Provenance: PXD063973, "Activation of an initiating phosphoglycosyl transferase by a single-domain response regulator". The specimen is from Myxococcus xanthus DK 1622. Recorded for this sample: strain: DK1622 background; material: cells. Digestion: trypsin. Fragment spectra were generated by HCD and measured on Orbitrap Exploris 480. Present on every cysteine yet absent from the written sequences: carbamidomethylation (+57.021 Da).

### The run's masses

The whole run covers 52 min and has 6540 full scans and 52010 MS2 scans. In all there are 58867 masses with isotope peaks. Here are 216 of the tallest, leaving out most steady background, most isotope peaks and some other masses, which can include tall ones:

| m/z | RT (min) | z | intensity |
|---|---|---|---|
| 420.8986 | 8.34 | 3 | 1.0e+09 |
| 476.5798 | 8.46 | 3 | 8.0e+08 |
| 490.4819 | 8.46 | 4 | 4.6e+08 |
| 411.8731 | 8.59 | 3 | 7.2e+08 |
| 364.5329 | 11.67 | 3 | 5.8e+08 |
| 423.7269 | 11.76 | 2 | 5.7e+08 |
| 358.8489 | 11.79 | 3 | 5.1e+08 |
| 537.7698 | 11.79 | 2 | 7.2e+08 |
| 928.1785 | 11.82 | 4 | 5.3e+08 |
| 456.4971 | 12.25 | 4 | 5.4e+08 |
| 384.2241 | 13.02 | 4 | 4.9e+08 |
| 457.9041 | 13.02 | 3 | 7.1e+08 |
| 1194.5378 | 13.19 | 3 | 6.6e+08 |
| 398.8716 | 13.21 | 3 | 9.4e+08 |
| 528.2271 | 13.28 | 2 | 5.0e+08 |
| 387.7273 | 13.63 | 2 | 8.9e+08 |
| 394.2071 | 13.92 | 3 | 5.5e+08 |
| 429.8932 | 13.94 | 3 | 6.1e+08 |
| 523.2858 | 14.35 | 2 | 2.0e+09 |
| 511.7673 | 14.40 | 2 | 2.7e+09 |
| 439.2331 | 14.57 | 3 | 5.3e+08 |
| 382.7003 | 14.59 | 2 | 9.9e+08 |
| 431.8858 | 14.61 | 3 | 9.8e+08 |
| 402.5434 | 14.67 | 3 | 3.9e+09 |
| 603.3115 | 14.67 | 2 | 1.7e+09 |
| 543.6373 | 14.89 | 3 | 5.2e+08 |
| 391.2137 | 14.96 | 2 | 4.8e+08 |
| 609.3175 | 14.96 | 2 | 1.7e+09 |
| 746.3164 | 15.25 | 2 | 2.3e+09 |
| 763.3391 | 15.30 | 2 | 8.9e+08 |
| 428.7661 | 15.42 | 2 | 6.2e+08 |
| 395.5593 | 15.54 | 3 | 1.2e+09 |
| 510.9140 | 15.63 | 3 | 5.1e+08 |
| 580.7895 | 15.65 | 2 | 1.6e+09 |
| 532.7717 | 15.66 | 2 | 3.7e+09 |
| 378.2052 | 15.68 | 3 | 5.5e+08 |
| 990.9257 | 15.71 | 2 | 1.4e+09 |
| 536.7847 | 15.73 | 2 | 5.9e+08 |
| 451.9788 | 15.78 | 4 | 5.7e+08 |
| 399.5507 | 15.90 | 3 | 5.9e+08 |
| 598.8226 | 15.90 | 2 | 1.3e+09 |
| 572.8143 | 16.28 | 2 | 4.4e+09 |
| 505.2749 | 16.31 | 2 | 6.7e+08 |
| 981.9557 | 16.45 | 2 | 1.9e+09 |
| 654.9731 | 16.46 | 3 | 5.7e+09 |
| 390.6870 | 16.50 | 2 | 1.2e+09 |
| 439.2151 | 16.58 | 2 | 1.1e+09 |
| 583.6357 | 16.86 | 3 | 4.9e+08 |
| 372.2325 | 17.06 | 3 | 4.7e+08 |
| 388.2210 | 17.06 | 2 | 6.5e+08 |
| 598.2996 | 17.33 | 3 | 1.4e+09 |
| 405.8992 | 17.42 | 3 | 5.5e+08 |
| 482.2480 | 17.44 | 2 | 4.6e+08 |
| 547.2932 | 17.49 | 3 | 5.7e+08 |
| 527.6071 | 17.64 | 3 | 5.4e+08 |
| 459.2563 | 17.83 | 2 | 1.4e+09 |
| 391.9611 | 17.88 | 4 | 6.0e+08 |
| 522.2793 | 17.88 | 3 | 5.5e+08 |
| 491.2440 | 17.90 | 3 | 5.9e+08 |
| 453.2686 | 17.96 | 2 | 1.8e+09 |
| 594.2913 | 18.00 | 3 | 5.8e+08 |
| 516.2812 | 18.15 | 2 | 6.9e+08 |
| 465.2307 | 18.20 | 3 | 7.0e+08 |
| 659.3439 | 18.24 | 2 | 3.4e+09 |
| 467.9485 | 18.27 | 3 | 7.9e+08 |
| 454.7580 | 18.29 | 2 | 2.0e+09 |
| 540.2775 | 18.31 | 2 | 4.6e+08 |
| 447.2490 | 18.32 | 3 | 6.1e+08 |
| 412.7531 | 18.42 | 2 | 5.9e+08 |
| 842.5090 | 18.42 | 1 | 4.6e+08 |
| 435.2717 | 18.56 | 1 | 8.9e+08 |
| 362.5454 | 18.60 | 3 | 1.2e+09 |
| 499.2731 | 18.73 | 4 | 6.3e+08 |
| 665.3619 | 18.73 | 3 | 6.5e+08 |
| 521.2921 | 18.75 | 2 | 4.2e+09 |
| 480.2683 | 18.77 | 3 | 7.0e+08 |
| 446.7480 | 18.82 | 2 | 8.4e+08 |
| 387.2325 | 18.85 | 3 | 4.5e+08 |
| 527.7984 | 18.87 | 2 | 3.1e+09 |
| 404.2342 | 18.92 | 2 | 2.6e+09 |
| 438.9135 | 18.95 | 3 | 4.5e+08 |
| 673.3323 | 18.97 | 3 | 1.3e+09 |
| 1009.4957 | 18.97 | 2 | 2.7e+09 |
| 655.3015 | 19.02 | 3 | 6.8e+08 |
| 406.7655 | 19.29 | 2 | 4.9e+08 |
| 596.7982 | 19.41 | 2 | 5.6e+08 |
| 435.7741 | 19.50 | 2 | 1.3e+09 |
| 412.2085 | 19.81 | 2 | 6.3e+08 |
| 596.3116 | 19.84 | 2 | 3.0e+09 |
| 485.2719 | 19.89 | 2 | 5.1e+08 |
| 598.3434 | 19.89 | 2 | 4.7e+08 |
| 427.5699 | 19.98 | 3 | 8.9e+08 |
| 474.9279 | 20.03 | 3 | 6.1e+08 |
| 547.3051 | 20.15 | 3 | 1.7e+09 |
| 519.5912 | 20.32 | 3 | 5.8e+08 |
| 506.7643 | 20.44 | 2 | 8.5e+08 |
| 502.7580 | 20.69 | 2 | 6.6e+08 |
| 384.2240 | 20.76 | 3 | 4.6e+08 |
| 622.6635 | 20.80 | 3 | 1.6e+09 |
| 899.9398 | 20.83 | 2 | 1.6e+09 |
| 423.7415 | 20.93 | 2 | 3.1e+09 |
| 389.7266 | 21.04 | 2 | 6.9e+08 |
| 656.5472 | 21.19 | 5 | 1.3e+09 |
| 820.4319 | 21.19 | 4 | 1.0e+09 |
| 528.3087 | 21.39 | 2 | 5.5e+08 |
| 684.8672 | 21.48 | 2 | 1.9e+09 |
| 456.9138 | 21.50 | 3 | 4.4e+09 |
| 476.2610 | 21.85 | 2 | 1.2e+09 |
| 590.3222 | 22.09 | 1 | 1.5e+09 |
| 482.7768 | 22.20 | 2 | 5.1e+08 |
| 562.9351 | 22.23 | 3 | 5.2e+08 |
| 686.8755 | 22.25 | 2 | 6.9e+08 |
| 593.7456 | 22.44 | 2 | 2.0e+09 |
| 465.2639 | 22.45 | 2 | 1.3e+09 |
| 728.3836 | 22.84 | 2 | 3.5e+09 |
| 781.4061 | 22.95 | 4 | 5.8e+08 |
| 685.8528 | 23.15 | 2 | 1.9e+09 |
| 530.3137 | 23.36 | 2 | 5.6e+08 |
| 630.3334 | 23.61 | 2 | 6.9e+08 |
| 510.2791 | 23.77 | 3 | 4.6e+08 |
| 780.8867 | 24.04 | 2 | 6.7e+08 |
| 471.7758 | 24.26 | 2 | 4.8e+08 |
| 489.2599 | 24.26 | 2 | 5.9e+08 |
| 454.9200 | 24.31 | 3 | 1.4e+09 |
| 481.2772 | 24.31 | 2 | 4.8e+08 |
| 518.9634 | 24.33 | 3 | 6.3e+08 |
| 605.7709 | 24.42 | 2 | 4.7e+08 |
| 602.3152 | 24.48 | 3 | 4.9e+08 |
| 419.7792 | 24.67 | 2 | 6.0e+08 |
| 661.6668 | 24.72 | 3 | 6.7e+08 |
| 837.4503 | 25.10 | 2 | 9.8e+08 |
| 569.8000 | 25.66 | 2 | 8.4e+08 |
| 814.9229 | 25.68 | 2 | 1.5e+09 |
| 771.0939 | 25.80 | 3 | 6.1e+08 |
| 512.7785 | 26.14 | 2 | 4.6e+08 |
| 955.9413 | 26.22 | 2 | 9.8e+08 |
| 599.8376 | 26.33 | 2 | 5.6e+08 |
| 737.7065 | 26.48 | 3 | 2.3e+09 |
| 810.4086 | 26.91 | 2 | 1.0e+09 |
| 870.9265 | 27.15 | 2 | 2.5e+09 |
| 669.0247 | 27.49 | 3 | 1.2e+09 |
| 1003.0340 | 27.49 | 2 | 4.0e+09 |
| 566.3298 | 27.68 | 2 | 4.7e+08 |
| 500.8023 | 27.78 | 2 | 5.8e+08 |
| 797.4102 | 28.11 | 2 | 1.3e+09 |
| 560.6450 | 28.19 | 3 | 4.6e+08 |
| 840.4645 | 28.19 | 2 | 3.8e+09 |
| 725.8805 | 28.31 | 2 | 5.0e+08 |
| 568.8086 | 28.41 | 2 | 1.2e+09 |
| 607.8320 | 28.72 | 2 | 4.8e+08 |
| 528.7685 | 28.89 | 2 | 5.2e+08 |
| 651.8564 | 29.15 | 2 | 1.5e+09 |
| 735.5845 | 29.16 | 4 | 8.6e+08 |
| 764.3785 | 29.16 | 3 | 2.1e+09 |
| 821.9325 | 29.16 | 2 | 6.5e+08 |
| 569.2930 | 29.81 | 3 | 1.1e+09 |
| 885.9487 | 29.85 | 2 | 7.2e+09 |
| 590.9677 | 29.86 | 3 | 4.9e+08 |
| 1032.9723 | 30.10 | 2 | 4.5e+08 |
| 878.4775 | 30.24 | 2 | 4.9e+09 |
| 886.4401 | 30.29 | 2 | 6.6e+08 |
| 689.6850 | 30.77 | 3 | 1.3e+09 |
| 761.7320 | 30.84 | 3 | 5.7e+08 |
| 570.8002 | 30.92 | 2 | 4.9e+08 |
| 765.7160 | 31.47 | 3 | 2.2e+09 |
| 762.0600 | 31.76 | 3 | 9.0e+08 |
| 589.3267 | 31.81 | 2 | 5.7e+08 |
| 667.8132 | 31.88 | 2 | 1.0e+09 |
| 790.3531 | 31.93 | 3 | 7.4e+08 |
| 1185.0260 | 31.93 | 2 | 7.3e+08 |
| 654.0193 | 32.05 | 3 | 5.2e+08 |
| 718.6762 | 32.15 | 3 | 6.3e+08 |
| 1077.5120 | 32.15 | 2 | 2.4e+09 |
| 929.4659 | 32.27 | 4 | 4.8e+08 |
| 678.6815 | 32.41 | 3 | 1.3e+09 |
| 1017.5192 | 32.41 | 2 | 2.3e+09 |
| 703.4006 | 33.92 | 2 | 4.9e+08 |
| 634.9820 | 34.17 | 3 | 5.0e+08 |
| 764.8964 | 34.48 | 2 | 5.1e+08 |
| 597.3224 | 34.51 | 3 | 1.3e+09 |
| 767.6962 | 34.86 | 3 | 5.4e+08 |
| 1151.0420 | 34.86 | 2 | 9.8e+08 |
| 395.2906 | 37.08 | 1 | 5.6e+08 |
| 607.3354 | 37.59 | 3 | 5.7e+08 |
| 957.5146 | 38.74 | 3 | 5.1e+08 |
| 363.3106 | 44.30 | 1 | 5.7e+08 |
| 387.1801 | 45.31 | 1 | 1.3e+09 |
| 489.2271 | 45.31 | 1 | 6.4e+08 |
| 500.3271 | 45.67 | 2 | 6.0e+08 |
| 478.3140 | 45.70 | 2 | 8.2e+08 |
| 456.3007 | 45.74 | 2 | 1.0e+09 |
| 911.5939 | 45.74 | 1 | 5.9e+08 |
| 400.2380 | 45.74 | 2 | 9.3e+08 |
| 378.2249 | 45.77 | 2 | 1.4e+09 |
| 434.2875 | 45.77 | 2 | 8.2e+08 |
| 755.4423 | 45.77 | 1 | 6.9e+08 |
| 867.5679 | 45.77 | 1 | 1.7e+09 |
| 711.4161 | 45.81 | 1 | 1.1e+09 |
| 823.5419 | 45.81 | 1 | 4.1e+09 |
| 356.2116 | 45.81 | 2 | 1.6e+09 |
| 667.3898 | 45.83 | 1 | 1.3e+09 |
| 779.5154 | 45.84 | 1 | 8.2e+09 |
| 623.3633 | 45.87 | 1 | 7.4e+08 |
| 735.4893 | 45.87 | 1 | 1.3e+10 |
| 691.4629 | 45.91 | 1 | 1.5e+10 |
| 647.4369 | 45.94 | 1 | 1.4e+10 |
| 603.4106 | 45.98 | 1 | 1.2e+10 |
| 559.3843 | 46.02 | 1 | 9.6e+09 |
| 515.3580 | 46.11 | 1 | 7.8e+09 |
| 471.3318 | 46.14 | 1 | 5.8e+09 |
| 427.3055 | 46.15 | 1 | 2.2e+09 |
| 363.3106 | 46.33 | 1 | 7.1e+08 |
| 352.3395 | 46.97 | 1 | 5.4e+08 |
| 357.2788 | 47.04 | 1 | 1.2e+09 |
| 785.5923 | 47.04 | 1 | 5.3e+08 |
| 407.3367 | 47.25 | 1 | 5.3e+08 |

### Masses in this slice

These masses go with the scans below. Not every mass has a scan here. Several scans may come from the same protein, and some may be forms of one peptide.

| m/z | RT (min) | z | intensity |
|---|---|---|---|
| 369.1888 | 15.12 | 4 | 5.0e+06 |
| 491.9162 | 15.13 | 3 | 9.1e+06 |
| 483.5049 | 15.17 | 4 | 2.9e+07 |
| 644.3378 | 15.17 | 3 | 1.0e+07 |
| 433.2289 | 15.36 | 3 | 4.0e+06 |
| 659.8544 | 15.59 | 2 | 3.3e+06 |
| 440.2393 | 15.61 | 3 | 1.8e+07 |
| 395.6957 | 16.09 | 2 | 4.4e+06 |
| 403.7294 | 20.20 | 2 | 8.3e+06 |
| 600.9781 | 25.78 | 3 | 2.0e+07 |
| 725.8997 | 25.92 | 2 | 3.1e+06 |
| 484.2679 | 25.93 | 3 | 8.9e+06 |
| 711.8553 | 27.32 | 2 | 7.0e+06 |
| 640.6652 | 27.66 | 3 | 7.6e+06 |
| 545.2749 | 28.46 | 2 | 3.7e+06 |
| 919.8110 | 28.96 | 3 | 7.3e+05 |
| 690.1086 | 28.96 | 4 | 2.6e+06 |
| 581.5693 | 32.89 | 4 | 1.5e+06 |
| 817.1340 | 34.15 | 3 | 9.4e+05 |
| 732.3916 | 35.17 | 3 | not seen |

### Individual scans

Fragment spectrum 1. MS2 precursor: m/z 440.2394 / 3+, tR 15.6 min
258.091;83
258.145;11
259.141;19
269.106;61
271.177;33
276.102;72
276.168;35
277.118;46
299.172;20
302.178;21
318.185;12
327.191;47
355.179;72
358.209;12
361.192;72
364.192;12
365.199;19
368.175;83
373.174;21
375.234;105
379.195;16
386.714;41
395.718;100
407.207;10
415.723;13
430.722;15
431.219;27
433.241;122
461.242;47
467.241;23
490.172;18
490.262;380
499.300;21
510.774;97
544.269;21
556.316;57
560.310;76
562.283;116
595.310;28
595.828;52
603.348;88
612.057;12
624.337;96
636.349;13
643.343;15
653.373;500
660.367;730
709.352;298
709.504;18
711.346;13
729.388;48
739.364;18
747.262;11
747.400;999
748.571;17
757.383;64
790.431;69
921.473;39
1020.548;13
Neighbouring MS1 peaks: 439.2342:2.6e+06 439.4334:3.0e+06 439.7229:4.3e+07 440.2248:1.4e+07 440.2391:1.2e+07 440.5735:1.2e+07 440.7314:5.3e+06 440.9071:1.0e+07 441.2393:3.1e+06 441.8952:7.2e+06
Interpreted peaks: 271.177 -> a4, 299.172 -> b4, 327.191 -> y6 2+, 368.175 -> int VMH, 395.718 -> y7 2+, 461.242 -> y8 2+, 467.241 -> int VVMH, 499.300 -> y4, 510.774 -> y9 2+, 556.316 -> y5, 560.310 -> y10 2+, 595.828 -> y11 2+, 624.337 -> y12 2+, 636.349 -> y6-NH3, 653.373 -> y6, 790.431 -> y7, 921.473 -> y8, 1020.548 -> y9
Match: AGAVVMHPGPINR
Estimated confidence: 99%
Probably mixed in: MSGIDVTR, 2+, precursor 439.72. Ions: 276.102 -> b3, 276.168 -> y2, 375.234 -> y3, 490.262 -> y4, 603.348 -> y5, 660.367 -> y6, 747.400 -> y7

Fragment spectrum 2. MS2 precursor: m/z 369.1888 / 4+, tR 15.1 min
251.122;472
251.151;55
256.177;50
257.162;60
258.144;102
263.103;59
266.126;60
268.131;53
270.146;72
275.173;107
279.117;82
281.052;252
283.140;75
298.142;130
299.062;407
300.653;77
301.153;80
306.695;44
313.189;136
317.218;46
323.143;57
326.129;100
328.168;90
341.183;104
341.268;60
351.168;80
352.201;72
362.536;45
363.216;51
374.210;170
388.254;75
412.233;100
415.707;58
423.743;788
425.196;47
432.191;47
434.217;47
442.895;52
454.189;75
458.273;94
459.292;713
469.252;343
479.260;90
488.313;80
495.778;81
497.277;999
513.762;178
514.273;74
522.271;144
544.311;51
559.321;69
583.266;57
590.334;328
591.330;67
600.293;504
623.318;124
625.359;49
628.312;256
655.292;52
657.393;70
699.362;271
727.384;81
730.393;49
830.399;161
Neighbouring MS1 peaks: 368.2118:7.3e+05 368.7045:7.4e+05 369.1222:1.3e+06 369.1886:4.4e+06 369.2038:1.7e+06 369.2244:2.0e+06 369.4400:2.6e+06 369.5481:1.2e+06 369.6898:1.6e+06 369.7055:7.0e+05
Interpreted peaks: 257.162 -> y2-H2O, 258.144 -> y2-NH3, 263.103 -> b2, 275.173 -> y2, 300.653 -> y5 2+, 301.153 -> int DGK, 326.129 -> int MGH, 328.168 -> int PVM, 412.233 -> y3, 415.707 -> y7 2+, 425.196 -> int VMGH, 442.895 -> y12 3+, 454.189 -> int MGHQ, 469.252 -> y4, 513.762 -> y9 2+, 583.266 -> y5-NH3, 600.293 -> y5, 699.362 -> y6, 830.399 -> y7
Match: FDGKPVMVMGHQK
Estimated confidence: 99%

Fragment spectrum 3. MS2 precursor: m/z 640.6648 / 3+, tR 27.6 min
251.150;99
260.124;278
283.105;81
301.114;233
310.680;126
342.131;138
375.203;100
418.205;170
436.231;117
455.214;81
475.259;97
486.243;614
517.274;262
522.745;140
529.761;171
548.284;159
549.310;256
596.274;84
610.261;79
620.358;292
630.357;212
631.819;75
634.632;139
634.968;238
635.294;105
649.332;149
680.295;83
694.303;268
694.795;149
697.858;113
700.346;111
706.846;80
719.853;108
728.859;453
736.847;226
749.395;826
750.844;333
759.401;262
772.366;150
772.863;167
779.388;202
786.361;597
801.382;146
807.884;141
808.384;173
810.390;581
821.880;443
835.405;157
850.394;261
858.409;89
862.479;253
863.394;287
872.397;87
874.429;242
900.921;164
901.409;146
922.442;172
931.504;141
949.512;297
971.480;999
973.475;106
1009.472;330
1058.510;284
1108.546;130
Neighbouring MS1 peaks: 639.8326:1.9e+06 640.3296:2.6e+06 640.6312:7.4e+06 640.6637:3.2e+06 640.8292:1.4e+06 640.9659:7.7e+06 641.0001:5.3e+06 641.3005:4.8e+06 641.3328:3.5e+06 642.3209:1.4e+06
Interpreted peaks: 251.150 -> b2, 310.680 -> b6 2+, 342.131 -> int PDE, 375.203 -> b7 2+, 418.205 -> y3, 436.231 -> b4, 455.214 -> int PDEL, 475.259 -> b9 2+, 486.243 -> y8 2+, 517.274 -> y4, 529.761 -> y9 2+, 549.310 -> b5, 620.358 -> b6, 630.357 -> y5, 749.395 -> b7, 759.401 -> y6, 862.479 -> b8, 874.429 -> y7, 931.504 -> b9-H2O, 949.512 -> b9, 971.480 -> y8, 1058.510 -> y9
Match: HLGQLAELSPDELVQDR
Estimated confidence: 99%
Probably mixed in: AVVSSWTPFER, 2+, precursor 639.83. Ions: 548.284 -> y4, 649.332 -> y5, 835.405 -> y6, 922.442 -> y7, 1009.472 -> y8, 1108.546 -> y9

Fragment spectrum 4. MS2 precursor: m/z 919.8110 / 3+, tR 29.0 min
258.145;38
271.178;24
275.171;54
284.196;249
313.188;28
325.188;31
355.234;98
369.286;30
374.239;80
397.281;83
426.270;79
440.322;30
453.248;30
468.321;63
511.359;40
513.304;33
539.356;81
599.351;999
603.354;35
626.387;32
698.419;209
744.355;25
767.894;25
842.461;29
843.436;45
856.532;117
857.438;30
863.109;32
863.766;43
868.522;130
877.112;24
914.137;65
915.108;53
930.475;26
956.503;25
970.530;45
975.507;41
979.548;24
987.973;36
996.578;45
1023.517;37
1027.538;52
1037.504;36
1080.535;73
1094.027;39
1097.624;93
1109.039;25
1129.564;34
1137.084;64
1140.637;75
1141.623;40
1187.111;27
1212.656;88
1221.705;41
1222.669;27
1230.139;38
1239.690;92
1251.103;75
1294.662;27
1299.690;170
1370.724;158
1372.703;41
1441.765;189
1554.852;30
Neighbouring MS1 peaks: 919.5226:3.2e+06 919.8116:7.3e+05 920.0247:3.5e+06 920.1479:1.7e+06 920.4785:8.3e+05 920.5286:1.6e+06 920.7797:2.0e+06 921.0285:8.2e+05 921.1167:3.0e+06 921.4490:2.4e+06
Interpreted peaks: 863.109 -> y25 3+, 914.137 -> prec-NH3 3+, 930.475 -> y18 2+, 975.507 -> y9, 1023.517 -> y19 2+, 1080.535 -> y20 2+, 1137.084 -> y21 2+, 1230.139 -> y23 2+, 1294.662 -> b13
Match: GLGASVLNWTHTGSSVSKGETLLDTAR
Estimated confidence: 90%

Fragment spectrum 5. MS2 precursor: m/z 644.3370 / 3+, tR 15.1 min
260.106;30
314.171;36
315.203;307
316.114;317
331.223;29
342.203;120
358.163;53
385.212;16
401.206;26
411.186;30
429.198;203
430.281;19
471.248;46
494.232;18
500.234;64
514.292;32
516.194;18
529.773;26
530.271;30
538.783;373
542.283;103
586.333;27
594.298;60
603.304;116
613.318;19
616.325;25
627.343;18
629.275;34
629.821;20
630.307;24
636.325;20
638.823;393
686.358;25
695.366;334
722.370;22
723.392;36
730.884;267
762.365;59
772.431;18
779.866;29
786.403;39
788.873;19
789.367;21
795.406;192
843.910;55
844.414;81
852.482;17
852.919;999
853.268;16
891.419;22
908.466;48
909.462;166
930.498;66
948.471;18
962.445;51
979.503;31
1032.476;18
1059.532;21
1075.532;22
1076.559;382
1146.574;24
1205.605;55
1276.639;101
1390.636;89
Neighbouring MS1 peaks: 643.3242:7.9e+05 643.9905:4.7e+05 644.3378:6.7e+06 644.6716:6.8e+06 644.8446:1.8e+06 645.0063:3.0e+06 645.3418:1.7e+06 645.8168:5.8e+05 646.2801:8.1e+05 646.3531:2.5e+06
Interpreted peaks: 314.171 -> int EAI, 315.203 -> y3, 316.114 -> int DEA, 342.203 -> b3, 358.163 -> int IDE, 385.212 -> int EAIA, 429.198 -> int IDEA, 471.248 -> b4, 529.773 -> y11-H2O 2+, 530.271 -> y11-NH3 2+, 538.783 -> y11 2+, 542.283 -> b5, 586.333 -> y5, 594.298 -> y12-H2O 2+, 603.304 -> y12 2+, 629.821 -> y13-H2O 2+, 630.307 -> y13-NH3 2+, 638.823 -> y13 2+, 686.358 -> y14-H2O 2+, 695.366 -> y14 2+, 722.370 -> y15-NH3 2+, 723.392 -> y6, 730.884 -> y15 2+, 786.403 -> y16-H2O 2+, 795.406 -> y16 2+, 843.910 -> y17-H2O 2+, 844.414 -> y17-NH3 2+, 852.919 -> y17 2+, 908.466 -> y9, 909.462 -> y18 2+, 979.503 -> y10, 1059.532 -> y11-NH3, 1076.559 -> y11, 1205.605 -> y12, 1276.639 -> y13
Match: IIDEAIAEPAGGAHRDPAK
Estimated confidence: 99%

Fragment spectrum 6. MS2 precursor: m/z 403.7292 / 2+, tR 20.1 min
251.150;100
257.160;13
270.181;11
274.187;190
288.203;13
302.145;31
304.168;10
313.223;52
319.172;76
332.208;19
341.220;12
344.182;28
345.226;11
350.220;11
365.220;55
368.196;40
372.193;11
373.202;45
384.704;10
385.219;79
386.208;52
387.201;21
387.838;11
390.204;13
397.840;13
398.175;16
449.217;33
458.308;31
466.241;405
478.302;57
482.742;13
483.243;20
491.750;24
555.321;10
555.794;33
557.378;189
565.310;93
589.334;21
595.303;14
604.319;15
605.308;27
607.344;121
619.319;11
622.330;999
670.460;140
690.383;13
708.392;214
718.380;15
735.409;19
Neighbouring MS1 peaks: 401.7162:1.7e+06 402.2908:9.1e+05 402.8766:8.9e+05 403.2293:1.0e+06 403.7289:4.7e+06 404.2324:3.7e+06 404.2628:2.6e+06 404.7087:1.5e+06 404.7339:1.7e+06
Interpreted peaks: 270.181 -> int LGV, 302.145 -> y3-NH3, 304.168 -> int GVF, 313.223 -> a4, 319.172 -> y3, 341.220 -> b4, 449.217 -> y4-NH3, 466.241 -> y4, 565.310 -> y5, 604.319 -> y6-H2O, 605.308 -> y6-NH3, 622.330 -> y6, 718.380 -> y7-NH3, 735.409 -> y7
Match: ALGVFSGR
Estimated confidence: 99%

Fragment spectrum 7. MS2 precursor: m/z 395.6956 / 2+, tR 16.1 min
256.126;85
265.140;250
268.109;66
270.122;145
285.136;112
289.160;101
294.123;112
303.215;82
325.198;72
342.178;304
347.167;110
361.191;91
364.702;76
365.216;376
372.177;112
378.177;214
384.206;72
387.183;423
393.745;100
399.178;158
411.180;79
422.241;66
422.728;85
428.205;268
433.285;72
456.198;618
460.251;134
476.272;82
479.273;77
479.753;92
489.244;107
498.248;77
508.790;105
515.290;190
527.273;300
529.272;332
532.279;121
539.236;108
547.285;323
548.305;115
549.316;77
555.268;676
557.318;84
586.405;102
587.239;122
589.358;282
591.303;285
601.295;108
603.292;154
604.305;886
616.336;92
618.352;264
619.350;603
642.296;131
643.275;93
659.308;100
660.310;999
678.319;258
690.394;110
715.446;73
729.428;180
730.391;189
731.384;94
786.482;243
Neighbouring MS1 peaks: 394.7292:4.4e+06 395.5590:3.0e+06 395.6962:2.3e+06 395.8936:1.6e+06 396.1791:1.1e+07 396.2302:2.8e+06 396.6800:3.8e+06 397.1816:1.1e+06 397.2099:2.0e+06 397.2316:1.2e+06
Interpreted peaks: 265.140 -> y5-H2O 2+, 347.167 -> y3, 387.183 -> prec-NH3 2+, 460.251 -> y4, 529.272 -> y5-H2O, 547.285 -> y5, 604.305 -> y6
Match: WGSLDGR
Estimated confidence: 95%

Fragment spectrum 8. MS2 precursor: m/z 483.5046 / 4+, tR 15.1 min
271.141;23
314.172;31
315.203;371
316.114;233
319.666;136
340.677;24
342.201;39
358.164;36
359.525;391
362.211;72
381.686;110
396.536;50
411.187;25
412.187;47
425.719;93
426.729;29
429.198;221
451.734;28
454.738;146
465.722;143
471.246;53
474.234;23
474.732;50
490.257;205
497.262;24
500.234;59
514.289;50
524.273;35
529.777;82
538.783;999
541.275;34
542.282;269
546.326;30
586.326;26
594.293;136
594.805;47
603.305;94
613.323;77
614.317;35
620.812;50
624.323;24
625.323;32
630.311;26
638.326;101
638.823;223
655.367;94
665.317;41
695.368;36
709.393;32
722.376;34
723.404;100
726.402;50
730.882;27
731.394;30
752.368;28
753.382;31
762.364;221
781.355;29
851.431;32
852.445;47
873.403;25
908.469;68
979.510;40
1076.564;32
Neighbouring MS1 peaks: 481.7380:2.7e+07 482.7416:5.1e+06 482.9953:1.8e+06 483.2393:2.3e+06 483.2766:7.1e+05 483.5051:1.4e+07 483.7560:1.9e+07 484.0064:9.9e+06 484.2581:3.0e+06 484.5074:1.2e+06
The same neutral mass as scan 5, at another charge and at about the same time. Recurring here: that scan's y9, y10, y11, y11 2+, y12 2+, y13 2+, y14 2+ and y15 2+.
Interpreted peaks: 314.172 -> int EAI, 315.203 -> y3, 316.114 -> int DEA, 342.201 -> b3, 359.525 -> y11 3+, 429.198 -> int IDEA, 454.738 -> y9 2+, 471.246 -> b4, 490.257 -> y10 2+, 514.289 -> a5, 524.273 -> b5-H2O, 529.777 -> y11-H2O 2+, 538.783 -> y11 2+, 542.282 -> b5, 586.326 -> y5, 603.305 -> y12 2+, 630.311 -> y13-NH3 2+, 638.823 -> y13 2+, 655.367 -> b6, 695.368 -> y14 2+, 722.376 -> y15-NH3 2+, 726.402 -> b7, 730.882 -> y15 2+, 908.469 -> y9, 979.510 -> y10, 1076.564 -> y11
Match: IIDEAIAEPAGGAHRDPAK
Estimated confidence: 99%

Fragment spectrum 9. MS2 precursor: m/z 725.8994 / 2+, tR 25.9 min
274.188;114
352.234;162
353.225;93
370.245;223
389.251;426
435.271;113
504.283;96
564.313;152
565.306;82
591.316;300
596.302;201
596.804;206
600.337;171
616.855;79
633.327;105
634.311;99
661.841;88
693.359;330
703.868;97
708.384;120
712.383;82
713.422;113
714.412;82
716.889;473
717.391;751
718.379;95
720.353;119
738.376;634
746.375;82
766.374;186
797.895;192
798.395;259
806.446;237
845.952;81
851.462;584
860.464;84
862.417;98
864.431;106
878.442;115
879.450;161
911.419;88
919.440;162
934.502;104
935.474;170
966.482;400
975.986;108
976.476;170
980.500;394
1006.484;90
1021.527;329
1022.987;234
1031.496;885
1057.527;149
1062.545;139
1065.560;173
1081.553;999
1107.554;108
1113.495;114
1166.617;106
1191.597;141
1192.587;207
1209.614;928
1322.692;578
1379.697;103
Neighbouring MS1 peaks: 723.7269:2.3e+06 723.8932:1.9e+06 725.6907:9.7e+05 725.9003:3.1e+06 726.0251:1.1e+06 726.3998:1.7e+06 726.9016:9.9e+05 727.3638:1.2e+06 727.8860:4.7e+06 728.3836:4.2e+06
Interpreted peaks: 352.234 -> b3-H2O, 370.245 -> b3, 389.251 -> y3, 504.283 -> y4, 591.316 -> y5, 596.302 -> y10-H2O 2+, 596.804 -> y10-NH3 2+, 600.337 -> b5, 661.841 -> y11 2+, 713.422 -> b6, 716.889 -> prec-H2O 2+, 717.391 -> prec-NH3 2+, 738.376 -> y6, 851.462 -> y7, 980.500 -> y8, 1062.545 -> b9, 1081.553 -> y9, 1191.597 -> y10-H2O, 1192.587 -> y10-NH3, 1209.614 -> y10, 1322.692 -> y11
Match: KLQTEIFSDLTR
Estimated confidence: 99%

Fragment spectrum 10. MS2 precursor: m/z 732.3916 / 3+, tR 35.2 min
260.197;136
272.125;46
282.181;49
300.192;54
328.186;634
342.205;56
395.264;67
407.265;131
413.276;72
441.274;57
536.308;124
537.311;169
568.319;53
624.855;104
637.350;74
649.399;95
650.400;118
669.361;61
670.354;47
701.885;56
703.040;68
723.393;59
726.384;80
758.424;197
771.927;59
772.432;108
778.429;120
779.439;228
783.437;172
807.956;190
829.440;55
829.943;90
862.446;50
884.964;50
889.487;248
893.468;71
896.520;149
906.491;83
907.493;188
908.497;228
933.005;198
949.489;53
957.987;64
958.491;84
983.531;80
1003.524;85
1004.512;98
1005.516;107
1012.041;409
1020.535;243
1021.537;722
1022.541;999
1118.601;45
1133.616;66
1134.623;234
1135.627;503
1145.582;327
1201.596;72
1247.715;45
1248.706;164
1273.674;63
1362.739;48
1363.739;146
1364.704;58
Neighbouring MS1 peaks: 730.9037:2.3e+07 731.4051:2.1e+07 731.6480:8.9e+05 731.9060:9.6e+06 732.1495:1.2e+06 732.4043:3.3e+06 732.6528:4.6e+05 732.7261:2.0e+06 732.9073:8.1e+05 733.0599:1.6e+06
Interpreted peaks: 701.885 -> y11 2+, 726.384 -> prec-H2O 3+, 758.424 -> y12 2+, 807.956 -> y13 2+, 889.487 -> y14 2+, 933.005 -> y15 2+, 983.531 -> y16 2+, 1003.524 -> y17-NH3 2+, 1012.041 -> y17 2+
Match: ATGTSYVLEFERPLIELEK
Estimated confidence: 90%
Probably mixed in: VDLLNQEIEFLK, 2+, precursor 730.90. Ions: 260.197 -> y2, 328.186 -> b3, 407.265 -> y3, 441.274 -> b4, 536.308 -> y4, 778.429 -> y6, 906.491 -> y7, 1020.535 -> y8, 1133.616 -> y9

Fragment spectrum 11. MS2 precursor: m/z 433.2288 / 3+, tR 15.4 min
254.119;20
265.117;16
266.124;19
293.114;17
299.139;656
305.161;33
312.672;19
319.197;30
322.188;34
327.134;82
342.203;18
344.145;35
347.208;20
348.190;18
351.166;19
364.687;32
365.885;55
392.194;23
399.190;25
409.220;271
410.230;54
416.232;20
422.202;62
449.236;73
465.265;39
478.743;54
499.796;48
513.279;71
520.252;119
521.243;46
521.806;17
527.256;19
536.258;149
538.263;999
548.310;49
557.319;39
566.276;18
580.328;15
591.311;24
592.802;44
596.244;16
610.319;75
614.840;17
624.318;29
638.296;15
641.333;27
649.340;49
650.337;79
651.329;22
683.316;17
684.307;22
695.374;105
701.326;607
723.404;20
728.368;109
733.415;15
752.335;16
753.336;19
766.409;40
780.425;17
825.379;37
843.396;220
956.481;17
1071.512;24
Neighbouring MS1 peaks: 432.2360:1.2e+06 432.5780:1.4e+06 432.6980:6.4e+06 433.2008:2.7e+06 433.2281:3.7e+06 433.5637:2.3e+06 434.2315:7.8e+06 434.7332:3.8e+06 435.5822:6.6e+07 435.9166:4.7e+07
Interpreted peaks: no assignments
Match: no peptide assigned

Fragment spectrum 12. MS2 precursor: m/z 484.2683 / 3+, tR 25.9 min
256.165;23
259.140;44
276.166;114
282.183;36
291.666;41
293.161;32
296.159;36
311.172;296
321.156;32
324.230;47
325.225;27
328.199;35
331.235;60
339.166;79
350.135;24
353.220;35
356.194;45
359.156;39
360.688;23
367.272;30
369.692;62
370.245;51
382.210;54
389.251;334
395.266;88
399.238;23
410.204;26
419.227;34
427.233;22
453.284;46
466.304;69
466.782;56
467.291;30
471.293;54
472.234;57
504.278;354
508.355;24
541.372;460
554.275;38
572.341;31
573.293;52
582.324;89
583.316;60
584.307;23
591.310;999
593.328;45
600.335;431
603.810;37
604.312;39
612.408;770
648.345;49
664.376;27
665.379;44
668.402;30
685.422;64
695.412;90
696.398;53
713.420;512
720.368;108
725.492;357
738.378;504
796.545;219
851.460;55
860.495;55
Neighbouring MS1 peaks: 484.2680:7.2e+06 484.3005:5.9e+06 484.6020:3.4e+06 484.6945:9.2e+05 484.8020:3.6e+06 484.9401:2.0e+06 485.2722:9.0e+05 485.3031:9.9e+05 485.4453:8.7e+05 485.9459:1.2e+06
The same neutral mass as scan 9, at another charge and at about the same time. The peaks in common include scan 9's b3, b5, b6, y3, y4, y5, y6 and y7.
Interpreted peaks: 259.140 -> y2-NH3, 276.166 -> y2, 291.666 -> b5-H2O 2+, 296.159 -> y5 2+, 350.135 -> int FSD, 353.220 -> b3-NH3, 359.156 -> int QTE, 360.688 -> y6-H2O 2+, 369.692 -> y6 2+, 370.245 -> b3, 389.251 -> y3, 453.284 -> b4-H2O, 471.293 -> b4, 504.278 -> y4, 572.341 -> a5, 573.293 -> y5-H2O, 582.324 -> b5-H2O, 591.310 -> y5, 600.335 -> b5, 685.422 -> a6, 695.412 -> b6-H2O, 696.398 -> b6-NH3, 713.420 -> b6, 720.368 -> y6-H2O, 738.378 -> y6, 851.460 -> y7, 860.495 -> b7
Match: KLQTEIFSDLTR
Estimated confidence: 99%
Probably mixed in: GNALAPLLAK, 2+, precursor 484.30. Ions: 331.235 -> y3, 356.194 -> b4, 427.233 -> b5, 541.372 -> y5, 612.408 -> y6, 725.492 -> y7

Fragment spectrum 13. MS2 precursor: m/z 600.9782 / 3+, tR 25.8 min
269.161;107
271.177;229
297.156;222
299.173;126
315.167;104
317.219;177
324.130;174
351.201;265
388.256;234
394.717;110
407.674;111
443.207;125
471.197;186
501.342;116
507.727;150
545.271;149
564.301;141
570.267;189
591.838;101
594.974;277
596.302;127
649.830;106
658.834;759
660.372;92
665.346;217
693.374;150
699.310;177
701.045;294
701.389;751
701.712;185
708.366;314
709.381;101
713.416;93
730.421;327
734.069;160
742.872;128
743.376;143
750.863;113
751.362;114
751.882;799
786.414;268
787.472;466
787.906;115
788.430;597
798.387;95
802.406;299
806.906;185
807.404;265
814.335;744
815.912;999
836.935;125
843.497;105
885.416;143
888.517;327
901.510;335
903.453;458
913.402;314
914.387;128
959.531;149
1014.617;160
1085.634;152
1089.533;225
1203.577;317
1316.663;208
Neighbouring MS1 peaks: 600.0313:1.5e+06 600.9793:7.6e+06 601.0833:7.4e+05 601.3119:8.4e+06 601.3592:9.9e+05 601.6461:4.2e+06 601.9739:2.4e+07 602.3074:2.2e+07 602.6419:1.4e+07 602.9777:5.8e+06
Relative to scan 4, this peptide measures about 956.50 Da lighter. Shifted by that mass, divided by the ion's charge: that scan's y19 2+ to 545.271 (y10 2+ here), y21 2+ to 658.834 (y12 2+ here), y23 2+ to 751.882 (y14 2+ here).
Interpreted peaks: 271.177 -> a4, 299.173 -> b4, 315.167 -> int GASV, 545.271 -> y10 2+, 564.301 -> y6, 594.974 -> prec-H2O 3+, 649.830 -> y12-H2O 2+, 658.834 -> y12 2+, 665.346 -> y7, 708.366 -> y13 2+, 742.872 -> y14-H2O 2+, 743.376 -> y14-NH3 2+, 751.882 -> y14 2+, 802.406 -> y8, 806.906 -> y16-H2O 2+, 807.404 -> y16-NH3 2+, 815.912 -> y16 2+, 903.453 -> y9, 1089.533 -> y10, 1203.577 -> y11, 1316.663 -> y12
Match: GLGASVLNWTHTGSSVSK
Estimated confidence: 99%

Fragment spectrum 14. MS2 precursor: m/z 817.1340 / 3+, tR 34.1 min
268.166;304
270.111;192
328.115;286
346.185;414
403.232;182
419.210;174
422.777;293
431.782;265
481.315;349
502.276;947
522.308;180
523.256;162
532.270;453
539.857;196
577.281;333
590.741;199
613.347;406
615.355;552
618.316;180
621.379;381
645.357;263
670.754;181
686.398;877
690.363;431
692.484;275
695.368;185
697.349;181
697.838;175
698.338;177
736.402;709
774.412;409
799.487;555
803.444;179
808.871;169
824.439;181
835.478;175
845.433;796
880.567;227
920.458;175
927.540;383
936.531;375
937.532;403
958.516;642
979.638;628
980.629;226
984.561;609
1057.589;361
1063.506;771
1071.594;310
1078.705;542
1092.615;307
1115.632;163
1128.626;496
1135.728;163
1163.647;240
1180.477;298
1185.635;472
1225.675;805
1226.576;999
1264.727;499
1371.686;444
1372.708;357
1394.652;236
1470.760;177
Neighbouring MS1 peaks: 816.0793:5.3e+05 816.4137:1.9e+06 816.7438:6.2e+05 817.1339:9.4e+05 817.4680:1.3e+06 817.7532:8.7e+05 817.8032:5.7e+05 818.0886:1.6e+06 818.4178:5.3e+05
Interpreted peaks: 346.185 -> y3, 431.782 -> b8-H2O 2+, 481.315 -> b9-H2O 2+, 502.276 -> y5, 539.857 -> b10 2+, 615.355 -> y6, 686.398 -> y7, 692.484 -> b6, 799.487 -> y8, 880.567 -> b8, 927.540 -> y10, 979.638 -> b9, 984.561 -> y11, 1071.594 -> y12, 1078.705 -> b10, 1128.626 -> y13, 1135.728 -> b11, 1185.635 -> y14, 1371.686 -> y16, 1470.760 -> y17
Match: LRVPIISTVVGEGGSGGALAIGVGNR
Estimated confidence: 99%
Probably mixed in: HVSVVVDPDDYPAVLAELEQQK, 3+, precursor 817.75. Ions: 403.232 -> y3, 522.308 -> b5, 621.379 -> b6, 645.357 -> y5, 736.402 -> b7, 1057.589 -> y9, 1063.506 -> b10, 1226.576 -> b11

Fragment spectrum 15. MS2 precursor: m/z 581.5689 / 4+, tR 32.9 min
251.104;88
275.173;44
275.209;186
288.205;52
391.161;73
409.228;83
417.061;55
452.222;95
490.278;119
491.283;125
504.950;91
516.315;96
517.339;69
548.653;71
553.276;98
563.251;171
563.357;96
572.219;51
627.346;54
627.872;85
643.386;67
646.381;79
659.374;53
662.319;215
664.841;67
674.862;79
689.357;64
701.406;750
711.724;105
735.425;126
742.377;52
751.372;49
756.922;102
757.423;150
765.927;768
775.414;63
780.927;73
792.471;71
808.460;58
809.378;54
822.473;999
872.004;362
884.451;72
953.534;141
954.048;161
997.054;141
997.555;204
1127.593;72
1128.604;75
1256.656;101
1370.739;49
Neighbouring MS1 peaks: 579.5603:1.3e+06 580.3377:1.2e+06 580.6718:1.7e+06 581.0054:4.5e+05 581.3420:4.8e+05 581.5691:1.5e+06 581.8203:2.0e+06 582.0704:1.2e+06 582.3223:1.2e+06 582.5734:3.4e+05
Compared with scan 10, the neutral mass is about 128.09 Da heavier. Moved by the same mass, divided by the ion's charge: scan 10's y11 2+ to 765.927 (y12 2+ here), y12 2+ to 822.473 (y13 2+ here), y13 2+ to 872.004 (y14 2+ here), y14 2+ to 953.534 (y15 2+ here), y15 2+ to 997.054 (y16 2+ here).
Interpreted peaks: 251.104 -> int SY, 275.209 -> y2, 517.339 -> y4, 548.653 -> y13 3+, 563.251 -> b6-H2O, 563.357 -> y9 2+, 627.872 -> y10 2+, 646.381 -> y5, 662.319 -> b7-H2O, 701.406 -> y11 2+, 756.922 -> y12-H2O 2+, 757.423 -> y12-NH3 2+, 765.927 -> y12 2+, 775.414 -> b8-H2O, 822.473 -> y13 2+, 872.004 -> y14 2+, 953.534 -> y15 2+, 997.054 -> y16 2+, 997.555 -> y16 2+ isotope
Match: ATGTSYVLEFERPLIELEKK
Estimated confidence: 99%

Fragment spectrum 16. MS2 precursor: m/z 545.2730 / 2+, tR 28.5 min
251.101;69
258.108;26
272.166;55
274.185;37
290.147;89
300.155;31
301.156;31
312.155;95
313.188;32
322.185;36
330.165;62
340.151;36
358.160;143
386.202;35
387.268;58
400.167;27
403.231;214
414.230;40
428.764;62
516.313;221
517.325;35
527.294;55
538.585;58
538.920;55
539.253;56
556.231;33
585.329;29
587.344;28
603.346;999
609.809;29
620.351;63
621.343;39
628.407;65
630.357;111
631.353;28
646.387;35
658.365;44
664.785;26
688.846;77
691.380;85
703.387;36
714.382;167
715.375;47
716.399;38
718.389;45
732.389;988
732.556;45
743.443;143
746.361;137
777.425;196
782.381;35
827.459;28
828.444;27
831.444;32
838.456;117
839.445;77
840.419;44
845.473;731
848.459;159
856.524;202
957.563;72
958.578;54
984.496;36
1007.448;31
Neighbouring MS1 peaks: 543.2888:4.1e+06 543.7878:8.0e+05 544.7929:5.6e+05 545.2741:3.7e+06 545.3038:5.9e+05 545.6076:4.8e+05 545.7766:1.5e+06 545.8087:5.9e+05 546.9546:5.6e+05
Interpreted peaks: 290.147 -> y2, 330.165 -> a3, 340.151 -> b3-H2O, 358.160 -> b3, 386.202 -> y3-NH3, 403.231 -> y3, 414.230 -> y7-H2O 2+, 516.313 -> y4, 556.231 -> b5-H2O, 585.329 -> y5-H2O, 603.346 -> y5, 714.382 -> y6-H2O, 732.389 -> y6, 827.459 -> y7-H2O, 828.444 -> y7-NH3, 845.473 -> y7
Match: DELESLLDR
Estimated confidence: 99%

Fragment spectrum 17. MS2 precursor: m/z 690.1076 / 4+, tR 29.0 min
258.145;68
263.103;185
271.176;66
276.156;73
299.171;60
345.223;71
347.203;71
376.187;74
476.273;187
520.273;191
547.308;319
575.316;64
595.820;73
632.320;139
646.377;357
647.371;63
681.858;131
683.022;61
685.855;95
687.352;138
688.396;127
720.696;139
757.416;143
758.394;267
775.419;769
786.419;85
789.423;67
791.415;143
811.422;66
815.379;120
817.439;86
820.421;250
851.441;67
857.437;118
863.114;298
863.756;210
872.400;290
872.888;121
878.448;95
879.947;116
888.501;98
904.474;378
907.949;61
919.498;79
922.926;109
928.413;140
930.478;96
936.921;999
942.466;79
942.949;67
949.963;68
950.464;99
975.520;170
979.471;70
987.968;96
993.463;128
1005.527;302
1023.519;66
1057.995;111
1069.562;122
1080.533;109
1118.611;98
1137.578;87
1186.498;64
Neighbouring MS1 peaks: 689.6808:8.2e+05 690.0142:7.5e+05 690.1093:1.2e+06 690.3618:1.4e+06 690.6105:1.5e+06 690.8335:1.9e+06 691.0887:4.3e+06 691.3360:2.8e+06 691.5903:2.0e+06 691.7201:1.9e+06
Same neutral mass as scan 4, in a different charge state and at about the same time. The peaks in common include that scan's y9, y18 2+, y19 2+, y20 2+ and y25 3+.
Interpreted peaks: 258.145 -> int ASV, 271.176 -> a4, 299.171 -> b4, 347.203 -> y3, 575.316 -> y5, 595.820 -> y11 2+, 685.855 -> prec-NH3 4+, 688.396 -> y6, 720.696 -> y20 3+, 758.394 -> y21 3+, 791.415 -> y22 3+, 811.422 -> y16 2+, 820.421 -> y23 3+, 863.114 -> y25 3+, 879.947 -> y17 2+, 930.478 -> y18 2+, 975.520 -> y9, 1023.519 -> y19 2+, 1080.533 -> y20 2+
Match: GLGASVLNWTHTGSSVSKGETLLDTAR
Estimated confidence: 99%
Probably mixed in: MKDQAIVCNIGHFDNEIEVASLEK, 4+, precursor 690.84. Ions: 276.156 -> y2, 476.273 -> y4, 547.308 -> y5, 646.377 -> y6, 687.352 -> b6, 775.419 -> y7, 786.419 -> b7, 888.501 -> y8

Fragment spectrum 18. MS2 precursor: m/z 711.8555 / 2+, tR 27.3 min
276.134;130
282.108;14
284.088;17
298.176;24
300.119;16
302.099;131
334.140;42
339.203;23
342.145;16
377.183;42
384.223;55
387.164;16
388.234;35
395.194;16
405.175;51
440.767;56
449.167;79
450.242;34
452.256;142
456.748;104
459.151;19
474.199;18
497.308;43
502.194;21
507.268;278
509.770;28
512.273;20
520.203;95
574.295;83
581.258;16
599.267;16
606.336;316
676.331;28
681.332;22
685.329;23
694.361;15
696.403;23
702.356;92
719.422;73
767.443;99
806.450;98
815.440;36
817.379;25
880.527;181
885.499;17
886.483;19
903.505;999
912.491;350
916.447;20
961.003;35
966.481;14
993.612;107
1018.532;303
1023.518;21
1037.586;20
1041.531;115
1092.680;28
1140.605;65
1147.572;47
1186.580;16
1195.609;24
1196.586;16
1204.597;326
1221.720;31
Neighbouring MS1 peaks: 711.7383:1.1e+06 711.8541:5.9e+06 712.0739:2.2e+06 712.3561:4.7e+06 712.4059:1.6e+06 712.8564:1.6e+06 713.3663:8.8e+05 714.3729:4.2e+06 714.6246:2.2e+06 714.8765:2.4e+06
Interpreted peaks: 276.134 -> b3, 282.108 -> int DPS-H2O, 284.088 -> int GED-H2O, 298.176 -> int PSI, 300.119 -> int DPS, 302.099 -> int GED, 334.140 -> int FGE, 377.183 -> a4, 387.164 -> b4-H2O, 405.175 -> b4, 449.167 -> int FGED, 450.242 -> y4, 452.256 -> y9 2+, 502.194 -> b5-H2O, 507.268 -> y5, 509.770 -> y10 2+, 520.203 -> b5, 574.295 -> y11 2+, 606.336 -> y6, 676.331 -> y13 2+, 719.422 -> y7, 806.450 -> y8, 817.379 -> b8, 885.499 -> y9-H2O, 886.483 -> y9-NH3, 903.505 -> y9, 916.447 -> b9, 1018.532 -> y10, 1147.572 -> y11, 1186.580 -> y12-H2O, 1204.597 -> y12
Match: AFGEDPSIVGGFAR
Estimated confidence: 99%
Probably mixed in: KAVGPATAAILVEPIQGEGGVR, 3+, precursor 711.74. Ions: 696.403 -> b8, 702.356 -> y7, 767.443 -> b9, 815.440 -> y8, 880.527 -> b10, 912.491 -> y9, 993.612 -> b11, 1041.531 -> y10, 1092.680 -> b12, 1140.605 -> y11, 1221.720 -> b13

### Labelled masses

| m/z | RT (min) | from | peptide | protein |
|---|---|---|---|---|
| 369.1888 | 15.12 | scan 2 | FDGKPVMVMGHQK | accA |
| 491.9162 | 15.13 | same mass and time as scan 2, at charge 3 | FDGKPVMVMGHQK | accA |
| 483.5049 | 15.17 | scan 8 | IIDEAIAEPAGGAHRDPAK | accA |
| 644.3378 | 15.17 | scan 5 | IIDEAIAEPAGGAHRDPAK | accA |
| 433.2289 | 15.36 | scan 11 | not assigned | - |
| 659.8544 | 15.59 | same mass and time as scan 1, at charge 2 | AGAVVMHPGPINR | pyrB |
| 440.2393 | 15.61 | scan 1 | AGAVVMHPGPINR | pyrB |
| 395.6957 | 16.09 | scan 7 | WGSLDGR | pyrB |
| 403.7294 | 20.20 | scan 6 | ALGVFSGR | accA |
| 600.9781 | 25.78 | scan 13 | GLGASVLNWTHTGSSVSK | pyrB |
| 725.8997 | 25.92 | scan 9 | KLQTEIFSDLTR | accA |
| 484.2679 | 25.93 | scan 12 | KLQTEIFSDLTR | accA |
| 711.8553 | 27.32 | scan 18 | AFGEDPSIVGGFAR | accA |
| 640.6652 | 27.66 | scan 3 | HLGQLAELSPDELVQDR | accA |
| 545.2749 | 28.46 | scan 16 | DELESLLDR | pyrB |
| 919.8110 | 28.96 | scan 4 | GLGASVLNWTHTGSSVSKGETLLDTAR | pyrB |
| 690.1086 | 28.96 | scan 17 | GLGASVLNWTHTGSSVSKGETLLDTAR | pyrB |
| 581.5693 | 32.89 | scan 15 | ATGTSYVLEFERPLIELEKK | accA |
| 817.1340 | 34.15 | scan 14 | LRVPIISTVVGEGGSGGALAIGVGNR | accA |
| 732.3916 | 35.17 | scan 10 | ATGTSYVLEFERPLIELEK | accA |

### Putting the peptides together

- Scans 1, 4, 7, 13, 16 and 17: 5 peptides of Aspartate carbamoyltransferase catalytic subunit (pyrB, Q1D6L9). These scans cover residues 13-21, 62-88, 144-150 and 249-261 of its 297 residues.
- Scans 2, 3, 5, 6, 8, 9, 10, 12, 14, 15 and 18: 9 peptides of Acetyl-coenzyme A carboxylase carboxyl transferase subunit alpha (accA, Q1D555). These scans cover residues 2-21, 49-60, 94-120, 191-216, 263-281, 293-309 and 315-322 of its 322 residues.